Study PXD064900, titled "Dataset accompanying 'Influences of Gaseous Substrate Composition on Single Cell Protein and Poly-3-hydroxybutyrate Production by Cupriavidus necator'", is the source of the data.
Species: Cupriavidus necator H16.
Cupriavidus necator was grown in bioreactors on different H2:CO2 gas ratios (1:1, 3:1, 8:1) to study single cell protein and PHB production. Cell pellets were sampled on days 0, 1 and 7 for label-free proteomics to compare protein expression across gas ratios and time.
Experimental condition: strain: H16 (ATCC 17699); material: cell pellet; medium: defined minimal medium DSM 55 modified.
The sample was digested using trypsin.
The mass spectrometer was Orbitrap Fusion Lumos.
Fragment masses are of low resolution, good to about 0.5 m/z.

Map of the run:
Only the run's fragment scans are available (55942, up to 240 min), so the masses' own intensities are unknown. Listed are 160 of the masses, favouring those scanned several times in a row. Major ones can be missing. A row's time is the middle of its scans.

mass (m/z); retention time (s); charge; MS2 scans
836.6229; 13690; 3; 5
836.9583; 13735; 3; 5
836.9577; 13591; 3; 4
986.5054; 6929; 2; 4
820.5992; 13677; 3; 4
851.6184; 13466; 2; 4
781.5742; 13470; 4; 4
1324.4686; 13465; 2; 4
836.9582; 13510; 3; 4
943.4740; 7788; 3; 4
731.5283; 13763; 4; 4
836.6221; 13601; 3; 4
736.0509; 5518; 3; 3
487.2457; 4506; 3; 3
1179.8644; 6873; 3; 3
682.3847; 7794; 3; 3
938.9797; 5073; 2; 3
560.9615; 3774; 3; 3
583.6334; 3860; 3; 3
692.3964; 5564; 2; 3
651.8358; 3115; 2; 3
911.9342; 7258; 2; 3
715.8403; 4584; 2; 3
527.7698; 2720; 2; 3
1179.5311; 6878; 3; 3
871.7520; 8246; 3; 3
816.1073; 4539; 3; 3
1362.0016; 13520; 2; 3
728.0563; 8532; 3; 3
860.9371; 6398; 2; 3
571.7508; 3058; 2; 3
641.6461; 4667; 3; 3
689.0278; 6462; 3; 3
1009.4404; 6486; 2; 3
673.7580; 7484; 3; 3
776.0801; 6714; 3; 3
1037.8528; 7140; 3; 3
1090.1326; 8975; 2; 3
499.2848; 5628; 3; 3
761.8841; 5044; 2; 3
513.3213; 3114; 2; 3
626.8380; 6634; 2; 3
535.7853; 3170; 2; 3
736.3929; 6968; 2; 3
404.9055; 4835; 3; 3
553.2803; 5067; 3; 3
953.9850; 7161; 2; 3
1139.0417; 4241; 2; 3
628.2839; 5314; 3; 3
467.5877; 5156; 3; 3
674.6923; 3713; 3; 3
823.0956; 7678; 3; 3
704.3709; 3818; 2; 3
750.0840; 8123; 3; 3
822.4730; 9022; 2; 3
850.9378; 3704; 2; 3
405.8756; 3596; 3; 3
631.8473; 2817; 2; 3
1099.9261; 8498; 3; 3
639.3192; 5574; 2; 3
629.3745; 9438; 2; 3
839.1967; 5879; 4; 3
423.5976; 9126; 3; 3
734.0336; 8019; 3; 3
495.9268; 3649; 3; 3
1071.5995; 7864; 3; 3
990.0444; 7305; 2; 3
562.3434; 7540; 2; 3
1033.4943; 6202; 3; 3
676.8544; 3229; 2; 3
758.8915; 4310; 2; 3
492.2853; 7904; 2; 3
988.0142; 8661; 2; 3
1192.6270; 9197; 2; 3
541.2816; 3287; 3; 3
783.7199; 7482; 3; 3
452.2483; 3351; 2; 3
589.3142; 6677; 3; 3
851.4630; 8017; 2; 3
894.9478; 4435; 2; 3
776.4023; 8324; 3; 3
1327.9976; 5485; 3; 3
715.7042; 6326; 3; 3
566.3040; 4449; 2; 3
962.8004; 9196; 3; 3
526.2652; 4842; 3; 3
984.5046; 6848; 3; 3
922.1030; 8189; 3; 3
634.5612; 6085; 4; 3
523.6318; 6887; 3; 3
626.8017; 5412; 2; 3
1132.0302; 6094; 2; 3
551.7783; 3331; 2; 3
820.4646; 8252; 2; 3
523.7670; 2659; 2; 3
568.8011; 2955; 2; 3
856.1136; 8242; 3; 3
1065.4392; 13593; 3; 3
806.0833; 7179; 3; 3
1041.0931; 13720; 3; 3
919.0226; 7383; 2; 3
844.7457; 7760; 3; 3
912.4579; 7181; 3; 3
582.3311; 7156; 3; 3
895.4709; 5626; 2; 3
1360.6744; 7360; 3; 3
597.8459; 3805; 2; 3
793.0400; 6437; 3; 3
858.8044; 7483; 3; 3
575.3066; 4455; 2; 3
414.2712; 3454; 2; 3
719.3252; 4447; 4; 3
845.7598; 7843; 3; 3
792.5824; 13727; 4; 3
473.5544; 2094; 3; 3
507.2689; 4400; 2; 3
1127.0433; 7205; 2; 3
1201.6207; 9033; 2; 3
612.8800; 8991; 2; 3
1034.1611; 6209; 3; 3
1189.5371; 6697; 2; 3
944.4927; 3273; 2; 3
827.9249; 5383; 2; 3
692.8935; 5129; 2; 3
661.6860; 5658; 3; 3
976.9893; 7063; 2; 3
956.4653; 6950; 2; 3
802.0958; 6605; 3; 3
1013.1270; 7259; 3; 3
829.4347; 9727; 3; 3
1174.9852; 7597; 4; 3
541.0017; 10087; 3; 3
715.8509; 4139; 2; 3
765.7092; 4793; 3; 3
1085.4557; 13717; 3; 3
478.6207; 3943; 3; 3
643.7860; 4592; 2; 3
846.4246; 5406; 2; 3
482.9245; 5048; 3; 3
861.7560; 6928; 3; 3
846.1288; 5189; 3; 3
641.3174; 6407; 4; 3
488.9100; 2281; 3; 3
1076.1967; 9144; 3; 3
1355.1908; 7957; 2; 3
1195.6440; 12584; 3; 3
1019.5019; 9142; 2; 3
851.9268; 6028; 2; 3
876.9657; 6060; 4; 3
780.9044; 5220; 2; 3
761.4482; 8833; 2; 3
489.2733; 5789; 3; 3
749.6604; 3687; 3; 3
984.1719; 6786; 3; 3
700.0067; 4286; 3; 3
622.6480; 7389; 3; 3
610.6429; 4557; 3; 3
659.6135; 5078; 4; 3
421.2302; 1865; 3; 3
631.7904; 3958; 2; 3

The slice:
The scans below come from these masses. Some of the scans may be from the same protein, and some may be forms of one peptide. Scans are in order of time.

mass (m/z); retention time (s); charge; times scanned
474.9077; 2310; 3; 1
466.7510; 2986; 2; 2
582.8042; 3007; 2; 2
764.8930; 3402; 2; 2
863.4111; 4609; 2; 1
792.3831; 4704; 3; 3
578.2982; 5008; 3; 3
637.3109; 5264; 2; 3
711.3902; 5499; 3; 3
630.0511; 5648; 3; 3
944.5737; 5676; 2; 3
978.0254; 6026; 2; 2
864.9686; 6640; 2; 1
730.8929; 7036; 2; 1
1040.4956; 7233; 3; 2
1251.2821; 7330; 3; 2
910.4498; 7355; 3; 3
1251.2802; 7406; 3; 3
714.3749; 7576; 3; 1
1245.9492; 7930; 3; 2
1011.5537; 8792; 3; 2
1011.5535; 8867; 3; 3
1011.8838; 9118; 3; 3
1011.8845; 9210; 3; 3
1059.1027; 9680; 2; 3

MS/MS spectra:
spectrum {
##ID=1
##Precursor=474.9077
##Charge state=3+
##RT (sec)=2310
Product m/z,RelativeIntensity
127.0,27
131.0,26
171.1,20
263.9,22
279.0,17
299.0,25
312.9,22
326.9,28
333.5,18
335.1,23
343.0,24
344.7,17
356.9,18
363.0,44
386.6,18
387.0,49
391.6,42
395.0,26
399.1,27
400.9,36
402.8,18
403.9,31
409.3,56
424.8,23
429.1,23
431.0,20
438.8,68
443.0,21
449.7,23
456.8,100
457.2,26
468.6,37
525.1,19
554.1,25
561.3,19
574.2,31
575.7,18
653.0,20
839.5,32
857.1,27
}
Fragment assignments:
- 574.2: y6
- 391.6: y8++
- 839.5: y9
- 468.6: y10++
- 525.1: y11++
- 131.0: a2
Ranking:
1) TGQSIPGHAGGVADR 90%

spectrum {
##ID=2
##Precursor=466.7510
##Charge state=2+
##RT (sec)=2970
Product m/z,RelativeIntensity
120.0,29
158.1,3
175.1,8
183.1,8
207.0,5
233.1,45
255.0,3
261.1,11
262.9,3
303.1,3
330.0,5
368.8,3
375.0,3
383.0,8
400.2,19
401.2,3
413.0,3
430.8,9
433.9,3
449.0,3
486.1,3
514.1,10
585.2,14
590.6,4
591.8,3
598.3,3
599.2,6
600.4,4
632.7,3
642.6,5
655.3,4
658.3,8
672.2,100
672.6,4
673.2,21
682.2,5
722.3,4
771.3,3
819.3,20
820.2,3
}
Fragment assignments:
- 175.1: y1
- 303.1: y3
- 400.2: y4
- 514.1: y5
- 585.2: y6
- 672.2: y7
- 819.3: y8
- 261.1: b2
- 158.1: y1-NH3
- 383.0: y4-NH3
- 655.3: y7-NH3
- 233.1: a2
- 120.0: Imm-F
- 820.2: y8 13C
Ranking:
1) LFSANPGAR 99%

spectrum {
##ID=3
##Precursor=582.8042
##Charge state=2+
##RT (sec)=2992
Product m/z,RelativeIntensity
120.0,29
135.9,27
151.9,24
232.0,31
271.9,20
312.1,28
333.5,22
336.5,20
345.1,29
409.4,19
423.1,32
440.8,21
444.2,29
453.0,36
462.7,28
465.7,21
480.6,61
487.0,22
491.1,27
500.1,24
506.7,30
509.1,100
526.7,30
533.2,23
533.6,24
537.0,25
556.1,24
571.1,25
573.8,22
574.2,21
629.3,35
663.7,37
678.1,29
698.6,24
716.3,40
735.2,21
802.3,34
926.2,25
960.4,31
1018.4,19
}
Fragment assignments:
- 232.0: y2
- 345.1: y3
- 444.2: y4
- 629.3: y6
- 716.3: y7
- 423.1: y8++
- 960.4: y9
- 480.6: y9++
- 509.1: y10++
- 802.3: b8-H2O
- 573.8: precursor-H2O++
Ranking:
1) FGDESGKVIGR 99%

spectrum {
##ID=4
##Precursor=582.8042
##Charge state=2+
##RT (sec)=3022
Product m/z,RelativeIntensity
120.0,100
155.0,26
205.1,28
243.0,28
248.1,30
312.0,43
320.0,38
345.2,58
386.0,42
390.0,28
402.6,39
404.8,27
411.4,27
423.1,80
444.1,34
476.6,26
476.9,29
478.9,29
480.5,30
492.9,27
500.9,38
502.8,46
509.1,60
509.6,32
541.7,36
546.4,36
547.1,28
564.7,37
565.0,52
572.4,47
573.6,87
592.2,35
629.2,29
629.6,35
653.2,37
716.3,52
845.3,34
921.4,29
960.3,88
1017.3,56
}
The same precursor as scan 3. Recurring here: that scan's y3, y4, y6, y7, y8++, y9, y9++ and y10++.
Fragment assignments:
- 345.2: y3
- 444.1: y4
- 572.4: y5
- 629.6: y6
- 716.3: y7
- 845.3: y8
- 423.1: y8++
- 960.3: y9
- 480.5: y9++
- 1017.3: y10
- 509.1: y10++
- 205.1: b2
- 320.0: b3
- 573.6: precursor-H2O++
Ranking:
1) FGDESGKVIGR 99%

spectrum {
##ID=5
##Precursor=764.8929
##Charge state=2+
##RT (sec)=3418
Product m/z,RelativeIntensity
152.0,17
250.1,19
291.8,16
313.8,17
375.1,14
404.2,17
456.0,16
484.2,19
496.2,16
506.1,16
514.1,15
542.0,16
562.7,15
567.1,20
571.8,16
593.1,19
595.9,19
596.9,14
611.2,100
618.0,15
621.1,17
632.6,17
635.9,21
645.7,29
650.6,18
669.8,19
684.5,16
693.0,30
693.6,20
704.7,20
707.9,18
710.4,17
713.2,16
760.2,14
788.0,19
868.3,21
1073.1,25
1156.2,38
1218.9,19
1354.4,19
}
Fragment assignments:
- 611.2: y6
- 710.4: y7
- 868.3: y9
- 1354.4: b14
- 593.1: y6-H2O
- 496.2: b5-H2O or y5-H2O
- 514.1: y5 or b5
Ranking:
1) LIEGTM(ox)ASVPPQGGR 90%

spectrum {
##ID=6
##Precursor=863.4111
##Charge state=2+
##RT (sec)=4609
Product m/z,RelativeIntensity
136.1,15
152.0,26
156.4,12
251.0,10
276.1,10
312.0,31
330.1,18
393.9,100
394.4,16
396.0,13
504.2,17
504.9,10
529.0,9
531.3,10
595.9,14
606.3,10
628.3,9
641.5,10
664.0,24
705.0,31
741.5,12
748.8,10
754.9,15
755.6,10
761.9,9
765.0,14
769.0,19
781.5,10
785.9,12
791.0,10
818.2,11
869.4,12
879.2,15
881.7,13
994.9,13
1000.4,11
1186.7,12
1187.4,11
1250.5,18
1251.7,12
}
Fragment assignments:
- 276.1: y2
- 879.2: y7
- 1250.5: y12
- 1251.7: y12 13C
Ranking:
1) AGSM(ox)LGSGAVIVM(ox)DETR 90%

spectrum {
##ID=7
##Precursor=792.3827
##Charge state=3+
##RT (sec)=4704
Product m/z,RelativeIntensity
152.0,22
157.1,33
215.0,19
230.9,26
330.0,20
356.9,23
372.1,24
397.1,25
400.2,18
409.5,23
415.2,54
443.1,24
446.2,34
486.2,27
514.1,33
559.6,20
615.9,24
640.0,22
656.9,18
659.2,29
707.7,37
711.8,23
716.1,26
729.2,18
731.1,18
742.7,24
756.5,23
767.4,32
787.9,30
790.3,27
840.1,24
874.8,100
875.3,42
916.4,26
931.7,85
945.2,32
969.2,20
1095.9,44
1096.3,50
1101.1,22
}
Fragment assignments:
- 729.2: y6
- 707.7: y13++
- 874.8: y16++
- 931.7: y17++
- 1096.3: y20++
- 731.1: y20+++
- 415.2: b4
- 514.1: b5
- 790.3: b7
- 1101.1: b21++
- 397.1: b4-H2O
- 486.2: a5
- 157.1: a2 or y1-H2O
Ranking:
1) AIDDVIYGNANQAGEDNRNVAR 90%

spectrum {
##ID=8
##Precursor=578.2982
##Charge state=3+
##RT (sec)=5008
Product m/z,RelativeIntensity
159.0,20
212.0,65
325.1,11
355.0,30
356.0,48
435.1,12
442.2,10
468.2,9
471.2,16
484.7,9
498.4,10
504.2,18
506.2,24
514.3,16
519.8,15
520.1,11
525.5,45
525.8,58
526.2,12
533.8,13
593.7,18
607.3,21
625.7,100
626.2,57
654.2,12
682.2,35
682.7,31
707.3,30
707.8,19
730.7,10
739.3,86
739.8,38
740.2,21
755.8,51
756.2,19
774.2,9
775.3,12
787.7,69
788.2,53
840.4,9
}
Fragment assignments:
- 506.2: y4
- 607.3: y5
- 625.7: y10++
- 682.2: y11++
- 739.3: y12++
- 787.7: y13++
- 525.8: y13+++
- 159.0: b2
- 435.1: y3 or y7++
Ranking:
1) SAPNLPRENFTAM(ox)LR 99%

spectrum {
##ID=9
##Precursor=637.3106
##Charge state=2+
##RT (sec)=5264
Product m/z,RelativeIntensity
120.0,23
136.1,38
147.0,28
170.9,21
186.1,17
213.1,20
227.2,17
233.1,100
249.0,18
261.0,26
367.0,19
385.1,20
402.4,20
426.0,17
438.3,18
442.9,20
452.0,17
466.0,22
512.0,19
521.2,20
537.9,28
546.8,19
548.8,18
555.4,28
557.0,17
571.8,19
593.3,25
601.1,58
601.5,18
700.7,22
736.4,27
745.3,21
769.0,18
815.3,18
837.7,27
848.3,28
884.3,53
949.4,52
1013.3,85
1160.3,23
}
Fragment assignments:
- 147.0: y1
- 593.3: y5
- 884.3: y8
- 1013.3: y9
- 1160.3: y10
- 261.0: b2
- 571.8: y10-H2O++
- 233.1: a2
- 120.0: Imm-F
Ranking:
1) IFESGM(ox)GEFLK 99%

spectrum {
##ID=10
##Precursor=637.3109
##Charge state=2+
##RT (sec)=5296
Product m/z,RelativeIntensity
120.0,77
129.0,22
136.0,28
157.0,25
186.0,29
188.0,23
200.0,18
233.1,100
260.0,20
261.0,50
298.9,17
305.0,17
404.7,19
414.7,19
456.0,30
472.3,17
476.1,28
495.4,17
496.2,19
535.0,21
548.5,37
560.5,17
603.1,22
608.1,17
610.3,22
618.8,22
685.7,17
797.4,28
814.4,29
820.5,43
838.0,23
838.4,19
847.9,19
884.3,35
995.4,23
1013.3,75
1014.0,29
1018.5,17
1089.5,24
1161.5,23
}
The same precursor as scan 9. The peaks in common include that scan's b2, y8 and y9.
Fragment assignments:
- 260.0: y2
- 797.4: y7
- 884.3: y8
- 1013.3: y9
- 261.0: b2
- 129.0: y1-H2O
- 995.4: y9-H2O
- 233.1: a2
- 120.0: Imm-F
Ranking:
1) IFESGM(ox)GEFLK 90%

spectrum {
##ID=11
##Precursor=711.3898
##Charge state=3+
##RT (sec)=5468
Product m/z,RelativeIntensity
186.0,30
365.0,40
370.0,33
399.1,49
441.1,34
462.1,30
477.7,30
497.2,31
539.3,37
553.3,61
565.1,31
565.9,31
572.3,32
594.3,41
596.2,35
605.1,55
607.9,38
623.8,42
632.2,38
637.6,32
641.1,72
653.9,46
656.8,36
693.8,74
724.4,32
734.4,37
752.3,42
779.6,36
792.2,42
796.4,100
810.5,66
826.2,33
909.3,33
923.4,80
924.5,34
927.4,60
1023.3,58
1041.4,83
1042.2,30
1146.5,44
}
Fragment assignments:
- 365.0: y3
- 641.1: y5
- 826.2: y7
- 927.4: y8
- 1041.4: y9
- 605.1: y11++
- 441.1: b4
- 752.3: b7
- 923.4: b9
- 462.1: b9++
- 653.9: b13++
- 186.0: a2
- 924.5: b9 13C
- 1042.2: y9 13C
Ranking:
1) NVKVLVVGNPANTNAYIAM(ox)K 90%

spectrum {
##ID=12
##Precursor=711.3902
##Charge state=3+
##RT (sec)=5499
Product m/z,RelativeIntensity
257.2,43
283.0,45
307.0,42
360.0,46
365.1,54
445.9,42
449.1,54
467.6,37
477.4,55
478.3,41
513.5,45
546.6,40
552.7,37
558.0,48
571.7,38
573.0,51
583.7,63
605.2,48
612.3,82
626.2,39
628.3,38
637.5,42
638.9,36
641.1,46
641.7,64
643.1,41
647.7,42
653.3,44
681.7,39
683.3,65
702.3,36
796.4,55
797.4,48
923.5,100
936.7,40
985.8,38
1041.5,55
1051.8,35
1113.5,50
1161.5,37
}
The same precursor as scan 11. Recurring here: scan 11's b9, y3, y5, y9 and y11++.
Fragment assignments:
- 365.1: y3
- 641.1: y5
- 1041.5: y9
- 605.2: y11++
- 653.3: b6
- 923.5: b9
- 546.6: b11++
Ranking:
1) NVKVLVVGNPANTNAYIAM(ox)K 90%

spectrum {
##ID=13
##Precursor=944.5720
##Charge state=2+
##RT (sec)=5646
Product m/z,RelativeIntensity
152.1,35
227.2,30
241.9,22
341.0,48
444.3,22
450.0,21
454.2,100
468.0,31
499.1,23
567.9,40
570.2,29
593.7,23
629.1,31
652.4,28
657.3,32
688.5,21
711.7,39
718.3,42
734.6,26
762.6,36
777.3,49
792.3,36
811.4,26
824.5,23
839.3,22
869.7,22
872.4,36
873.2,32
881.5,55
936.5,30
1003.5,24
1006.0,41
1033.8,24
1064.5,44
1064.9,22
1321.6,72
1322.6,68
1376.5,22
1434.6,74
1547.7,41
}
Fragment assignments:
- 839.3: y7
- 936.5: y8
- 1064.5: y10
- 1321.6: y12
- 1434.6: y13
- 718.3: y13++
- 1547.7: y14
- 241.9: b3
- 341.0: b4
- 454.2: b5
- 824.5: b8
- 881.5: b9
- 652.4: y12-H2O++
- 1322.6: y12 13C
Ranking:
1) AAVVLIEQGAPQPIVVKR 99%

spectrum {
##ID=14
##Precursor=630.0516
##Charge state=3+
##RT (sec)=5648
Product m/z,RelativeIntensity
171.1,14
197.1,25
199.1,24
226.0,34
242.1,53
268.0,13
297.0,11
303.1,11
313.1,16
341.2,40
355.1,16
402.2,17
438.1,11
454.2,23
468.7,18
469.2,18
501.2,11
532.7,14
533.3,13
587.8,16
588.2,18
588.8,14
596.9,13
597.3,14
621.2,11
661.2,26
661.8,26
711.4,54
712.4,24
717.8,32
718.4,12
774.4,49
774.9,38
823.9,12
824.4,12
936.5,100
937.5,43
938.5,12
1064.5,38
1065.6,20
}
The same neutral mass as scan 13, at another charge and at about the same time. The peaks in common include that scan's b3, b4, b5, y8, y10 and y13++.
Fragment assignments:
- 303.1: y2
- 402.2: y3
- 501.2: y4
- 711.4: y6
- 936.5: y8
- 1064.5: y10
- 532.7: y10++
- 596.9: y11++
- 661.2: y12++
- 717.8: y13++
- 774.4: y14++
- 823.9: y15++
- 242.1: b3
- 341.2: b4
- 171.1: b4++
- 454.2: b5
- 313.1: a4
- 712.4: y6 13C
- 937.5: y8 13C
- 1065.6: y10 13C
Ranking:
1) AAVVLIEQGAPQPIVVKR 99%

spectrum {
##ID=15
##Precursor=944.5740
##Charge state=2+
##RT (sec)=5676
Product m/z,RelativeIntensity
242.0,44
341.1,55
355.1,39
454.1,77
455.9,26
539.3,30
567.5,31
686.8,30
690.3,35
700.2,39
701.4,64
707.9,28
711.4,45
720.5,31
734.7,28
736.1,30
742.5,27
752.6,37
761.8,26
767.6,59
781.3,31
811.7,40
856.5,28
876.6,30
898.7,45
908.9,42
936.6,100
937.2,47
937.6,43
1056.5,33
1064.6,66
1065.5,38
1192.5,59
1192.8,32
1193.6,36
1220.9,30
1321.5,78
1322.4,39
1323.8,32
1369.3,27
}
Same neutral mass as scan 14, at another charge and at about the same time. Shared peaks include scan 14's b3, b4, b5, y6, y8 and y10.
Fragment assignments:
- 711.4: y6
- 936.6: y8
- 1064.6: y10
- 1192.5: y11
- 1321.5: y12
- 908.9: y17++
- 242.0: b3
- 341.1: b4
- 454.1: b5
- 1065.5: y10 13C
- 1322.4: y12 13C
Ranking:
1) AAVVLIEQGAPQPIVVKR 99%

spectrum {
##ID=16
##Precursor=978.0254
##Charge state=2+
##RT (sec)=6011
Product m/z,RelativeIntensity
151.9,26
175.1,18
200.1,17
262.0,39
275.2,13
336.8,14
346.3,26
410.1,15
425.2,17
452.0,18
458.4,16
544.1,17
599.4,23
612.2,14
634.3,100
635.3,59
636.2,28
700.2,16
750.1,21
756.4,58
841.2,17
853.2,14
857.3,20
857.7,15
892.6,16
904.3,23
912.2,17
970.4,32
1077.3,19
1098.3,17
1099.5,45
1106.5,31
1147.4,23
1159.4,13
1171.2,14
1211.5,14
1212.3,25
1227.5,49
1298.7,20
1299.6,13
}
Fragment assignments:
- 275.2: y2
- 346.3: y3
- 756.4: y7
- 857.3: y8
- 970.4: y9
- 1099.5: y10
- 1227.5: y11
- 1298.7: y12
- 200.1: b2
- 544.1: b6
- 1098.3: b11
- 425.2: b5-H2O
- 700.2: a8
- 1299.6: y12 13C
Ranking:
1) AQADGTLAQEITPVTIAQK 99%

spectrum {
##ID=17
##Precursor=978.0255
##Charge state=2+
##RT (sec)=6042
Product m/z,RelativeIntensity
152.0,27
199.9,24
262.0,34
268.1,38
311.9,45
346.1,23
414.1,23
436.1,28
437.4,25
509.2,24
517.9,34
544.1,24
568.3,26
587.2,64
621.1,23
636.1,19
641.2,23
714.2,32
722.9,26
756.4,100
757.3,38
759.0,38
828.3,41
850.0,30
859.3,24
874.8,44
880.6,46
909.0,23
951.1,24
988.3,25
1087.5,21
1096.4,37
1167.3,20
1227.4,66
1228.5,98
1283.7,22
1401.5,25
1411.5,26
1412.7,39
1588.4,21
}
Same precursor as scan 16. Shared peaks include that scan's b2, b6, y3, y7 and y11.
Fragment assignments:
- 346.1: y3
- 756.4: y7
- 1227.4: y11
- 1411.5: y13
- 199.9: b2
- 544.1: b6
- 641.2: y6-H2O
- 757.3: y7 13C
Ranking:
1) AQADGTLAQEITPVTIAQK 90%

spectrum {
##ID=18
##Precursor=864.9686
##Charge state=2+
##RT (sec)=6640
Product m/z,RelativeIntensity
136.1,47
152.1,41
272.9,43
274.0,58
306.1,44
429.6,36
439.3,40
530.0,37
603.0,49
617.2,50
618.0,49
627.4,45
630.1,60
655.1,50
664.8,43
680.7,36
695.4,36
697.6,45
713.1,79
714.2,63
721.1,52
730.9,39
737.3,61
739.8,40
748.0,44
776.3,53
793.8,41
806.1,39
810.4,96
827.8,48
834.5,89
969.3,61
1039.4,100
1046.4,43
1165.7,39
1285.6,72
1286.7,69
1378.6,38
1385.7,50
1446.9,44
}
Fragment assignments:
- 810.4: y8
- 1039.4: y11
- 1285.6: y13
- 274.0: b3
- 1286.7: y13 13C
Ranking:
1) TDGAVFVAGTPLAVTGPR 90%

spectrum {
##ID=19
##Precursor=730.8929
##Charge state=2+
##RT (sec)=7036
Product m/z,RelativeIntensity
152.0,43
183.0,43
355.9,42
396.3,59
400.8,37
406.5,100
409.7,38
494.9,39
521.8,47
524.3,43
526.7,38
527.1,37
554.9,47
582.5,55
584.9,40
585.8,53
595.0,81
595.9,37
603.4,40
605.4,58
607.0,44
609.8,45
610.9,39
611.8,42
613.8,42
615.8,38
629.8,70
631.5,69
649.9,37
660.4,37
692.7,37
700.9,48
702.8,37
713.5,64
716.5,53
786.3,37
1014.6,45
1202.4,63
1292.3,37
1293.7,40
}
Fragment assignments: none made
Ranking: unassigned

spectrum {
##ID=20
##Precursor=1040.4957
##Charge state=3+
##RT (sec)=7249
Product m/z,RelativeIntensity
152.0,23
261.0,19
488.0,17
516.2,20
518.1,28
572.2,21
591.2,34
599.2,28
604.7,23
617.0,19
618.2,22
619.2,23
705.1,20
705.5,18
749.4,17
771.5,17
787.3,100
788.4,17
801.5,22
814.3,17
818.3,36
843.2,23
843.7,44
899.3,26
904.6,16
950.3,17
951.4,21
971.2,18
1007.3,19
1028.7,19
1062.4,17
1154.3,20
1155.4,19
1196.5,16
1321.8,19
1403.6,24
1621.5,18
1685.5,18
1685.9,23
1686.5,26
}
Fragment assignments:
- 591.2: y6
- 787.3: y8
- 950.3: y9
- 1007.3: y10
- 1154.3: y11
- 1685.9: y16
- 843.7: y16++
- 617.0: b6
- 599.2: b6-H2O
- 801.5: b8 or b16++
- 788.4: y8 13C
Ranking:
1) VVTM(ox)GIPSNGEYGIPADTM(ox)FGYPVTTANGK 90%

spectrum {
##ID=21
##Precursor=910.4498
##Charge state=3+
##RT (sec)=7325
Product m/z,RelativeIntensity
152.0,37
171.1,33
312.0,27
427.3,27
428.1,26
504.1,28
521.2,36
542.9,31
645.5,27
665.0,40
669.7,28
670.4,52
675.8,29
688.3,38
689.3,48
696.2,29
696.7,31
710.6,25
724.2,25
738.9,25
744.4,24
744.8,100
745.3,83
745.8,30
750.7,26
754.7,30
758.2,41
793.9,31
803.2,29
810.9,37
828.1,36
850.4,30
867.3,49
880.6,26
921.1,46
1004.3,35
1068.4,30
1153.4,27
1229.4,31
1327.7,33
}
Fragment assignments:
- 758.2: y6
- 921.1: y7
- 1068.4: y8
- 696.2: y11++
- 744.8: y12++
- 312.0: b3
- 427.3: b4
- 669.7: b13++
- 867.3: b8-NH3
- 1153.4: b11-NH3
- 171.1: a2
Ranking:
1) VVIDENTINGDAPPLLM(ox)YEEQQPK 90%

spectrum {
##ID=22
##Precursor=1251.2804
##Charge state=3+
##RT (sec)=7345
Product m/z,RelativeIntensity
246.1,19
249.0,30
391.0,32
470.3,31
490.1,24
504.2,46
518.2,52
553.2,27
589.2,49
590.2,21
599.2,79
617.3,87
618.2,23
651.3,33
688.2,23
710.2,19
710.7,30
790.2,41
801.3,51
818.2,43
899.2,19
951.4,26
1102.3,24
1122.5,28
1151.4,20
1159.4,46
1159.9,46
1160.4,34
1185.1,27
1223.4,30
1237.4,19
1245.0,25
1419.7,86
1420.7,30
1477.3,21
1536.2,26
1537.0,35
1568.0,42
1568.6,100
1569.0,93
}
Compared with scan 20, the neutral mass is about 632.35 Da heavier. Recurring here: that scan's b6. Shifted by that mass: that scan's y6 to 1223.4 (y11 here), y8 to 1419.7 (y13 here).
Fragment assignments:
- 246.1: y2
- 651.3: y5
- 1122.5: y10
- 1223.4: y11
- 1419.7: y13
- 710.2: y13++
- 1159.4: y21++
- 1245.0: y23++
- 1568.6: y29++
- 1185.1: y33+++
- 504.2: b5
- 617.3: b6
- 801.3: b8
- 599.2: b6-H2O
- 1151.4: y32+++ or y21-NH3++
- 618.2: b6 13C
- 1420.7: y13 13C
Ranking:
1) VVTM(ox)GIPSNGEYGIPADTM(ox)FGYPVTTANGKYEIVK 90%

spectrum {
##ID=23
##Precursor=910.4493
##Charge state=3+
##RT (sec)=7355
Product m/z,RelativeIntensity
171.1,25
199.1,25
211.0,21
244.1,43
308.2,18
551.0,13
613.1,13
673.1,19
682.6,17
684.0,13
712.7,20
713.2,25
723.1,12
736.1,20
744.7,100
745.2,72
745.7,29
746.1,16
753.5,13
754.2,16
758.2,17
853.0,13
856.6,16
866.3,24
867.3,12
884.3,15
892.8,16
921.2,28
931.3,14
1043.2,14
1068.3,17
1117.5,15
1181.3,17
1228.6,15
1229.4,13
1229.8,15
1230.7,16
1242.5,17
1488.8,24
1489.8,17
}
The same precursor as scan 21. The peaks in common include that scan's y6, y7, y8 and y12++.
Fragment assignments:
- 244.1: y2
- 758.2: y6
- 921.2: y7
- 1068.3: y8
- 1181.3: y9
- 1488.8: y12
- 744.7: y12++
- 199.1: b2
- 884.3: b8
- 754.2: b7-NH3
- 171.1: a2
- 866.3: y15++ or b8-H2O
- 1489.8: y12 13C
Ranking:
1) VVIDENTINGDAPPLLM(ox)YEEQQPK 90%

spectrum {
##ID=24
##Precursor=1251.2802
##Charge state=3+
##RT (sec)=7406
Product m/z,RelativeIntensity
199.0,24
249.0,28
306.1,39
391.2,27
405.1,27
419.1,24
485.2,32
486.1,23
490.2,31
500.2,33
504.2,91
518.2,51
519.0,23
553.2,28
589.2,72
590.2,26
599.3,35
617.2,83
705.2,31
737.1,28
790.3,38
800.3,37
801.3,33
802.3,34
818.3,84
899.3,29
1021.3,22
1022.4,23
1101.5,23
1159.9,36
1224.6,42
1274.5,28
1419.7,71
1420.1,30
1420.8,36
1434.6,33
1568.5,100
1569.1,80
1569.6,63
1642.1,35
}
The same precursor as scan 22. Shared peaks include that scan's b5, b6, y13 and y29++.
Fragment assignments:
- 1021.3: y9
- 1419.7: y13
- 1159.9: y21++
- 1568.5: y29++
- 199.0: b2
- 504.2: b5
- 617.2: b6
- 1101.5: b11
- 1434.6: b14
- 599.3: b6-H2O
- 589.2: a6
- 419.1: a4 or y7++
Ranking:
1) VVTM(ox)GIPSNGEYGIPADTM(ox)FGYPVTTANGKYEIVK 90%

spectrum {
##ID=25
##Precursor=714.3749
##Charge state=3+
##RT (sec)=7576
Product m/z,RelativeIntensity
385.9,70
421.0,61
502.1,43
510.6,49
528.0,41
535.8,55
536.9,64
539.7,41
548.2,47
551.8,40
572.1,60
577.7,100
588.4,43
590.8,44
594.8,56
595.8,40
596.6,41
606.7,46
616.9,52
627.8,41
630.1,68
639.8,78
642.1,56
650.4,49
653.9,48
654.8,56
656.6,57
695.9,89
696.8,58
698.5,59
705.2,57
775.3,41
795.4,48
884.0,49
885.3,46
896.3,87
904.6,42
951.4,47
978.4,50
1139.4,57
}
Fragment assignments: none made
Ranking: unidentified

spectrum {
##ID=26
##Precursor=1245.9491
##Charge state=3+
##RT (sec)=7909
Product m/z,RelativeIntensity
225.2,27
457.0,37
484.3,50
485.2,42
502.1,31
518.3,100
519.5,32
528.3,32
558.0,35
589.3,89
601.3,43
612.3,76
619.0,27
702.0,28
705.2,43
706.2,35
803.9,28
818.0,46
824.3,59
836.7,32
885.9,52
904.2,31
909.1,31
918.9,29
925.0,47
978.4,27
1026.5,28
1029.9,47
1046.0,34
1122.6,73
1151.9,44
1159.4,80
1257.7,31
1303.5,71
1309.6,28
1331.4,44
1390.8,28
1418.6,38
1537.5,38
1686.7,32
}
Fragment assignments:
- 836.7: y7
- 1122.6: y10
- 612.3: y11++
- 1390.8: y25++
- 1046.0: y29+++
- 601.3: b6
- 1418.6: b14
- 978.4: y27-H2O+++
- 1159.4: y21++ or b22++
Ranking:
1) VVTMGIPSNGEYGIPADTM(ox)FGYPVTTANGKYEIVK 60%

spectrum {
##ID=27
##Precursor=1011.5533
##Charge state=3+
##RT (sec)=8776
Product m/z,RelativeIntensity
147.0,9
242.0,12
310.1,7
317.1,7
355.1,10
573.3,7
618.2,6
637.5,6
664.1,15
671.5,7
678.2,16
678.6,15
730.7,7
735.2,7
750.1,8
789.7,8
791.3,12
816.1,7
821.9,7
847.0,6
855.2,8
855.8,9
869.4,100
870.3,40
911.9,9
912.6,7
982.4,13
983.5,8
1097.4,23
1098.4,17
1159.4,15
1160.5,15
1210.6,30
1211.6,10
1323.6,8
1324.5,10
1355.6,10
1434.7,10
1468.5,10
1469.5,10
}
Fragment assignments:
- 147.0: y1
- 317.1: y3
- 573.3: y5
- 869.4: y8
- 982.4: y9
- 1097.4: y10
- 1210.6: y11
- 1323.6: y12
- 618.2: b6
- 1159.4: b11
- 1355.6: b13
- 678.2: b13++
- 1468.5: b14
- 735.2: b14++
- 791.3: b15++
- 855.8: b16++
- 911.9: b17++
- 1434.7: y13-NH3 or b27-H2O++
- 870.3: y8 13C
- 983.5: y9 13C
- 1098.4: y10 13C
- 1211.6: y11 13C
- 1469.5: b14 13C
Ranking:
1) IANGDM(ox)LGKDQPVILQLLDLPQAQQAVK 90%

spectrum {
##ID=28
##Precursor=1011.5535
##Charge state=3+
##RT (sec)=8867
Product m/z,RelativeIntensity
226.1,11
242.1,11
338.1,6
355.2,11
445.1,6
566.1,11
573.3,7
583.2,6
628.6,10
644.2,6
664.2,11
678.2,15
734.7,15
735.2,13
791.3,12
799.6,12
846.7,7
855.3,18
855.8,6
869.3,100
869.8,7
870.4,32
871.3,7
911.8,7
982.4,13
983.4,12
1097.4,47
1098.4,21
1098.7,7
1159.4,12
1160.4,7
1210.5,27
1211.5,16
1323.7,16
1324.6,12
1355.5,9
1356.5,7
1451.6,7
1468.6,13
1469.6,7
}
The same precursor as scan 27, but 2 min later. The peaks in common include that scan's b16++, b17++, y5, y8, y9, y10, y11 and y12.
Fragment assignments:
- 445.1: y4
- 573.3: y5
- 644.2: y6
- 869.3: y8
- 982.4: y9
- 1097.4: y10
- 1210.5: y11
- 1323.7: y12
- 1159.4: b11
- 628.6: b12++
- 1355.5: b13
- 678.2: b13++
- 1468.6: b14
- 734.7: b14++
- 791.3: b15++
- 855.3: b16++
- 911.8: b17++
- 338.1: b4-H2O
- 1098.4: y10 13C
- 1160.4: b11 13C
- 1211.5: y11 13C
- 1324.6: y12 13C
- 1356.5: b13 13C
- 1469.6: b14 13C
Ranking:
1) IANGDM(ox)LGKDQPVILQLLDLPQAQQAVK 90%

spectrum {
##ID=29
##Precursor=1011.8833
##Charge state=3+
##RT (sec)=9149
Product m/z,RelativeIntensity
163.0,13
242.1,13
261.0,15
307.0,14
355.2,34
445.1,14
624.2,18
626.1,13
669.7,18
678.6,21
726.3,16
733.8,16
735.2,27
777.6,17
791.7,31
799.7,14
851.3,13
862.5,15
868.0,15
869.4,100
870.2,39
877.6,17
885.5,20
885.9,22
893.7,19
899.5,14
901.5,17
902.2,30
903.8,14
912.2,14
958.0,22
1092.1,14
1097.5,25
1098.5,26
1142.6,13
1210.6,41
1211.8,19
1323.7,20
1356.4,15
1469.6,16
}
Relative to scan 28, this peptide measures about 0.99 Da heavier. Recurring here: scan 28's b13++, b14++, b15++, y4, y8, y10, y11 and y12.
Fragment assignments:
- 445.1: y4
- 869.4: y8
- 1097.5: y10
- 1210.6: y11
- 1323.7: y12
- 1356.4: b13
- 678.6: b13++
- 1469.6: b14
- 735.2: b14++
- 791.7: b15++
- 851.3: y8-H2O
- 1142.6: y21-H2O++
- 726.3: b14-H2O++ or y13++
- 912.2: y25+++ or b17++
- 870.2: y8 13C
Ranking:
1) IAN(deam)GDM(ox)LGKDQPVILQLLDLPQAQQAVK 65%
2) IANGDM(ox)LGKDQ(deam)PVILQLLDLPQAQQAVK 10%

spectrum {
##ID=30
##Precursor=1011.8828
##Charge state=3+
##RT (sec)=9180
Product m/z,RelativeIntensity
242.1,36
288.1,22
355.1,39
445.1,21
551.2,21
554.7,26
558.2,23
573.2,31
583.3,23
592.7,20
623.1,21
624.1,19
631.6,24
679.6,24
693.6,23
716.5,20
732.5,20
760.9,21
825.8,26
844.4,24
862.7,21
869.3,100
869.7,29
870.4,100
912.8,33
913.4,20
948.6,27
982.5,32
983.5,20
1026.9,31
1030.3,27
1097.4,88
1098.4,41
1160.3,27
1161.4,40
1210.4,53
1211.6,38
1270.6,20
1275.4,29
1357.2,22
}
Against scan 28, the neutral mass is about 0.99 Da heavier. Recurring here: scan 28's y4, y5, y8, y9, y10 and y11.
Fragment assignments:
- 445.1: y4
- 573.2: y5
- 869.3: y8
- 982.5: y9
- 1097.4: y10
- 1210.4: y11
- 1160.3: b11
- 912.8: b17++
- 1026.9: b19++
- 983.5: y9 13C
- 1098.4: y10 13C
- 1211.6: y11 13C
Ranking:
1) IAN(deam)GDM(ox)LGKDQPVILQLLDLPQAQQAVK 85%

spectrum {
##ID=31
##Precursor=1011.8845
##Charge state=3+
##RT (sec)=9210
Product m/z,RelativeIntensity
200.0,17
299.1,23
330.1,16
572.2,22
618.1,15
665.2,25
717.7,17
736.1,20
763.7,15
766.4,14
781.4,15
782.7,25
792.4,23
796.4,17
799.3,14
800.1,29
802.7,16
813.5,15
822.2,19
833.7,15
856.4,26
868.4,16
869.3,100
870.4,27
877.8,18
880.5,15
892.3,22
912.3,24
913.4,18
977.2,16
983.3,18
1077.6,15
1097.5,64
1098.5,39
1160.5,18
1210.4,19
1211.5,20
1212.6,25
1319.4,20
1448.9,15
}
Fragment assignments:
- 869.3: y8
- 1097.5: y10
- 1210.4: y11
- 299.1: b3
- 618.1: b6
- 1160.5: b11
- 792.4: b15++
- 856.4: b16++
- 912.3: b17++
- 870.4: y8 13C
- 1098.5: y10 13C
Ranking:
1) IANGDM(ox)LGKDQ(deam)PVILQLLDLPQAQQAVK 45%
2) IAN(deam)GDM(ox)LGKDQPVILQLLDLPQAQQAVK 15%
3) IANGDM(ox)LGKDQPVILQLLDLPQAQQAVK as its M+1 isotope 15%

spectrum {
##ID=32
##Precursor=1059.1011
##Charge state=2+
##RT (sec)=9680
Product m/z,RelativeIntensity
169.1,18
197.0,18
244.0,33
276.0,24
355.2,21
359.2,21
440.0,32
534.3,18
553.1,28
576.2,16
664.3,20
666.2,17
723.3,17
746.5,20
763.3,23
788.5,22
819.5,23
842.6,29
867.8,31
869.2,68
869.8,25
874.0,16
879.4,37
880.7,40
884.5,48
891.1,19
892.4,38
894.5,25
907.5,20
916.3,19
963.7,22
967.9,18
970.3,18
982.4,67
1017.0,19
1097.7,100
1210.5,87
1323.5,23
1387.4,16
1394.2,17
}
Relative to scan 27, the neutral mass is about 915.45 Da lighter. Shared peaks include scan 27's y8, y9, y10, y11 and y12. Moved by the same mass: scan 27's b11 to 244.0 (b2 here), b13 to 440.0 (b4 here), b14 to 553.1 (b5 here).
Fragment assignments:
- 869.2: y8
- 982.4: y9
- 1097.7: y10
- 1210.5: y11
- 1323.5: y12
- 244.0: b2
- 440.0: b4
- 553.1: b5
- 666.2: b6
- 907.5: b8
- 879.4: a8
Ranking:
1) DQPVILQLLDLPQAQQAVK 99%

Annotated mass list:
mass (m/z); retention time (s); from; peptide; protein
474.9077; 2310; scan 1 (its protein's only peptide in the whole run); TGQSIPGHAGGVADR; DUF3300 domain-containing protein (Q0JZG6) (rests on one peptide)
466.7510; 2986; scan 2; LFSANPGAR; Ysc84 actin-binding domain-containing protein (Q0KEC6)
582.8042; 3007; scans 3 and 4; FGDESGKVIGR; rpoA
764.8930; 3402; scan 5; LIEGTM(ox)ASVPPQGGR; clpX
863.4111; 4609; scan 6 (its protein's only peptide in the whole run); AGSM(ox)LGSGAVIVM(ox)DETR; nuoF (rests on one peptide)
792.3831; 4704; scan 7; AIDDVIYGNANQAGEDNRNVAR; pcaF
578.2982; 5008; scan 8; SAPNLPRENFTAM(ox)LR; mdh
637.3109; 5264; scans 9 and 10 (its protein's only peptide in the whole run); IFESGM(ox)GEFLK; exbB2 (rests on one peptide)
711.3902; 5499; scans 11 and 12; NVKVLVVGNPANTNAYIAM(ox)K; mdh
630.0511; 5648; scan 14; AAVVLIEQGAPQPIVVKR; DUF1488 domain-containing protein (Q0KBX0)
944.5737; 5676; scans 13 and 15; AAVVLIEQGAPQPIVVKR; DUF1488 domain-containing protein (Q0KBX0)
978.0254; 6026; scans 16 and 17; AQADGTLAQEITPVTIAQK; pcaF
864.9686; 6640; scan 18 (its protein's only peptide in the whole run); TDGAVFVAGTPLAVTGPR; frcA (rests on one peptide)
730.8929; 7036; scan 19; unknown; -
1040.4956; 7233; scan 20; VVTM(ox)GIPSNGEYGIPADTM(ox)FGYPVTTANGK; mdh
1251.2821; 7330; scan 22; VVTM(ox)GIPSNGEYGIPADTM(ox)FGYPVTTANGKYEIVK; mdh
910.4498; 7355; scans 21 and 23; VVIDENTINGDAPPLLM(ox)YEEQQPK; clpX
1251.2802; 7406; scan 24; VVTM(ox)GIPSNGEYGIPADTM(ox)FGYPVTTANGKYEIVK; mdh
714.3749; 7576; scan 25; unknown; -
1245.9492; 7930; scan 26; VVTMGIPSNGEYGIPADTM(ox)FGYPVTTANGKYEIVK (uncertain); mdh, if the peptide is right
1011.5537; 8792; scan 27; IANGDM(ox)LGKDQPVILQLLDLPQAQQAVK; mdh
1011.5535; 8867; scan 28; IANGDM(ox)LGKDQPVILQLLDLPQAQQAVK; mdh
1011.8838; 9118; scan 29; IAN(deam)GDM(ox)LGKDQPVILQLLDLPQAQQAVK (uncertain); mdh, if the peptide is right
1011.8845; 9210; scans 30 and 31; IAN(deam)GDM(ox)LGKDQPVILQLLDLPQAQQAVK; mdh
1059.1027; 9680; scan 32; DQPVILQLLDLPQAQQAVK; mdh

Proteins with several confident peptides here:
- Scans 5, 21 and 23: 2 peptides of ATP-dependent Clp protease ATP-binding subunit ClpX (clpX, Q0KBK3). These scans cover residues 217-231 and 397-420 of its 425 residues.
- Scans 7, 16 and 17: 2 peptides of Beta-ketoadipyl-CoA thiolase (pcaF, Q0K4S3). These scans cover residues 48-69 and 195-213 of its 400 residues.
- Scans 8, 11, 12, 20, 22, 24, 27, 28, 30 and 32: 6 peptides of Malate dehydrogenase (mdh, Q0K8F5). These scans cover residues 25-52, 124-158 and 262-296 of its 327 residues. Scans 26, 29 and 31 may belong here too.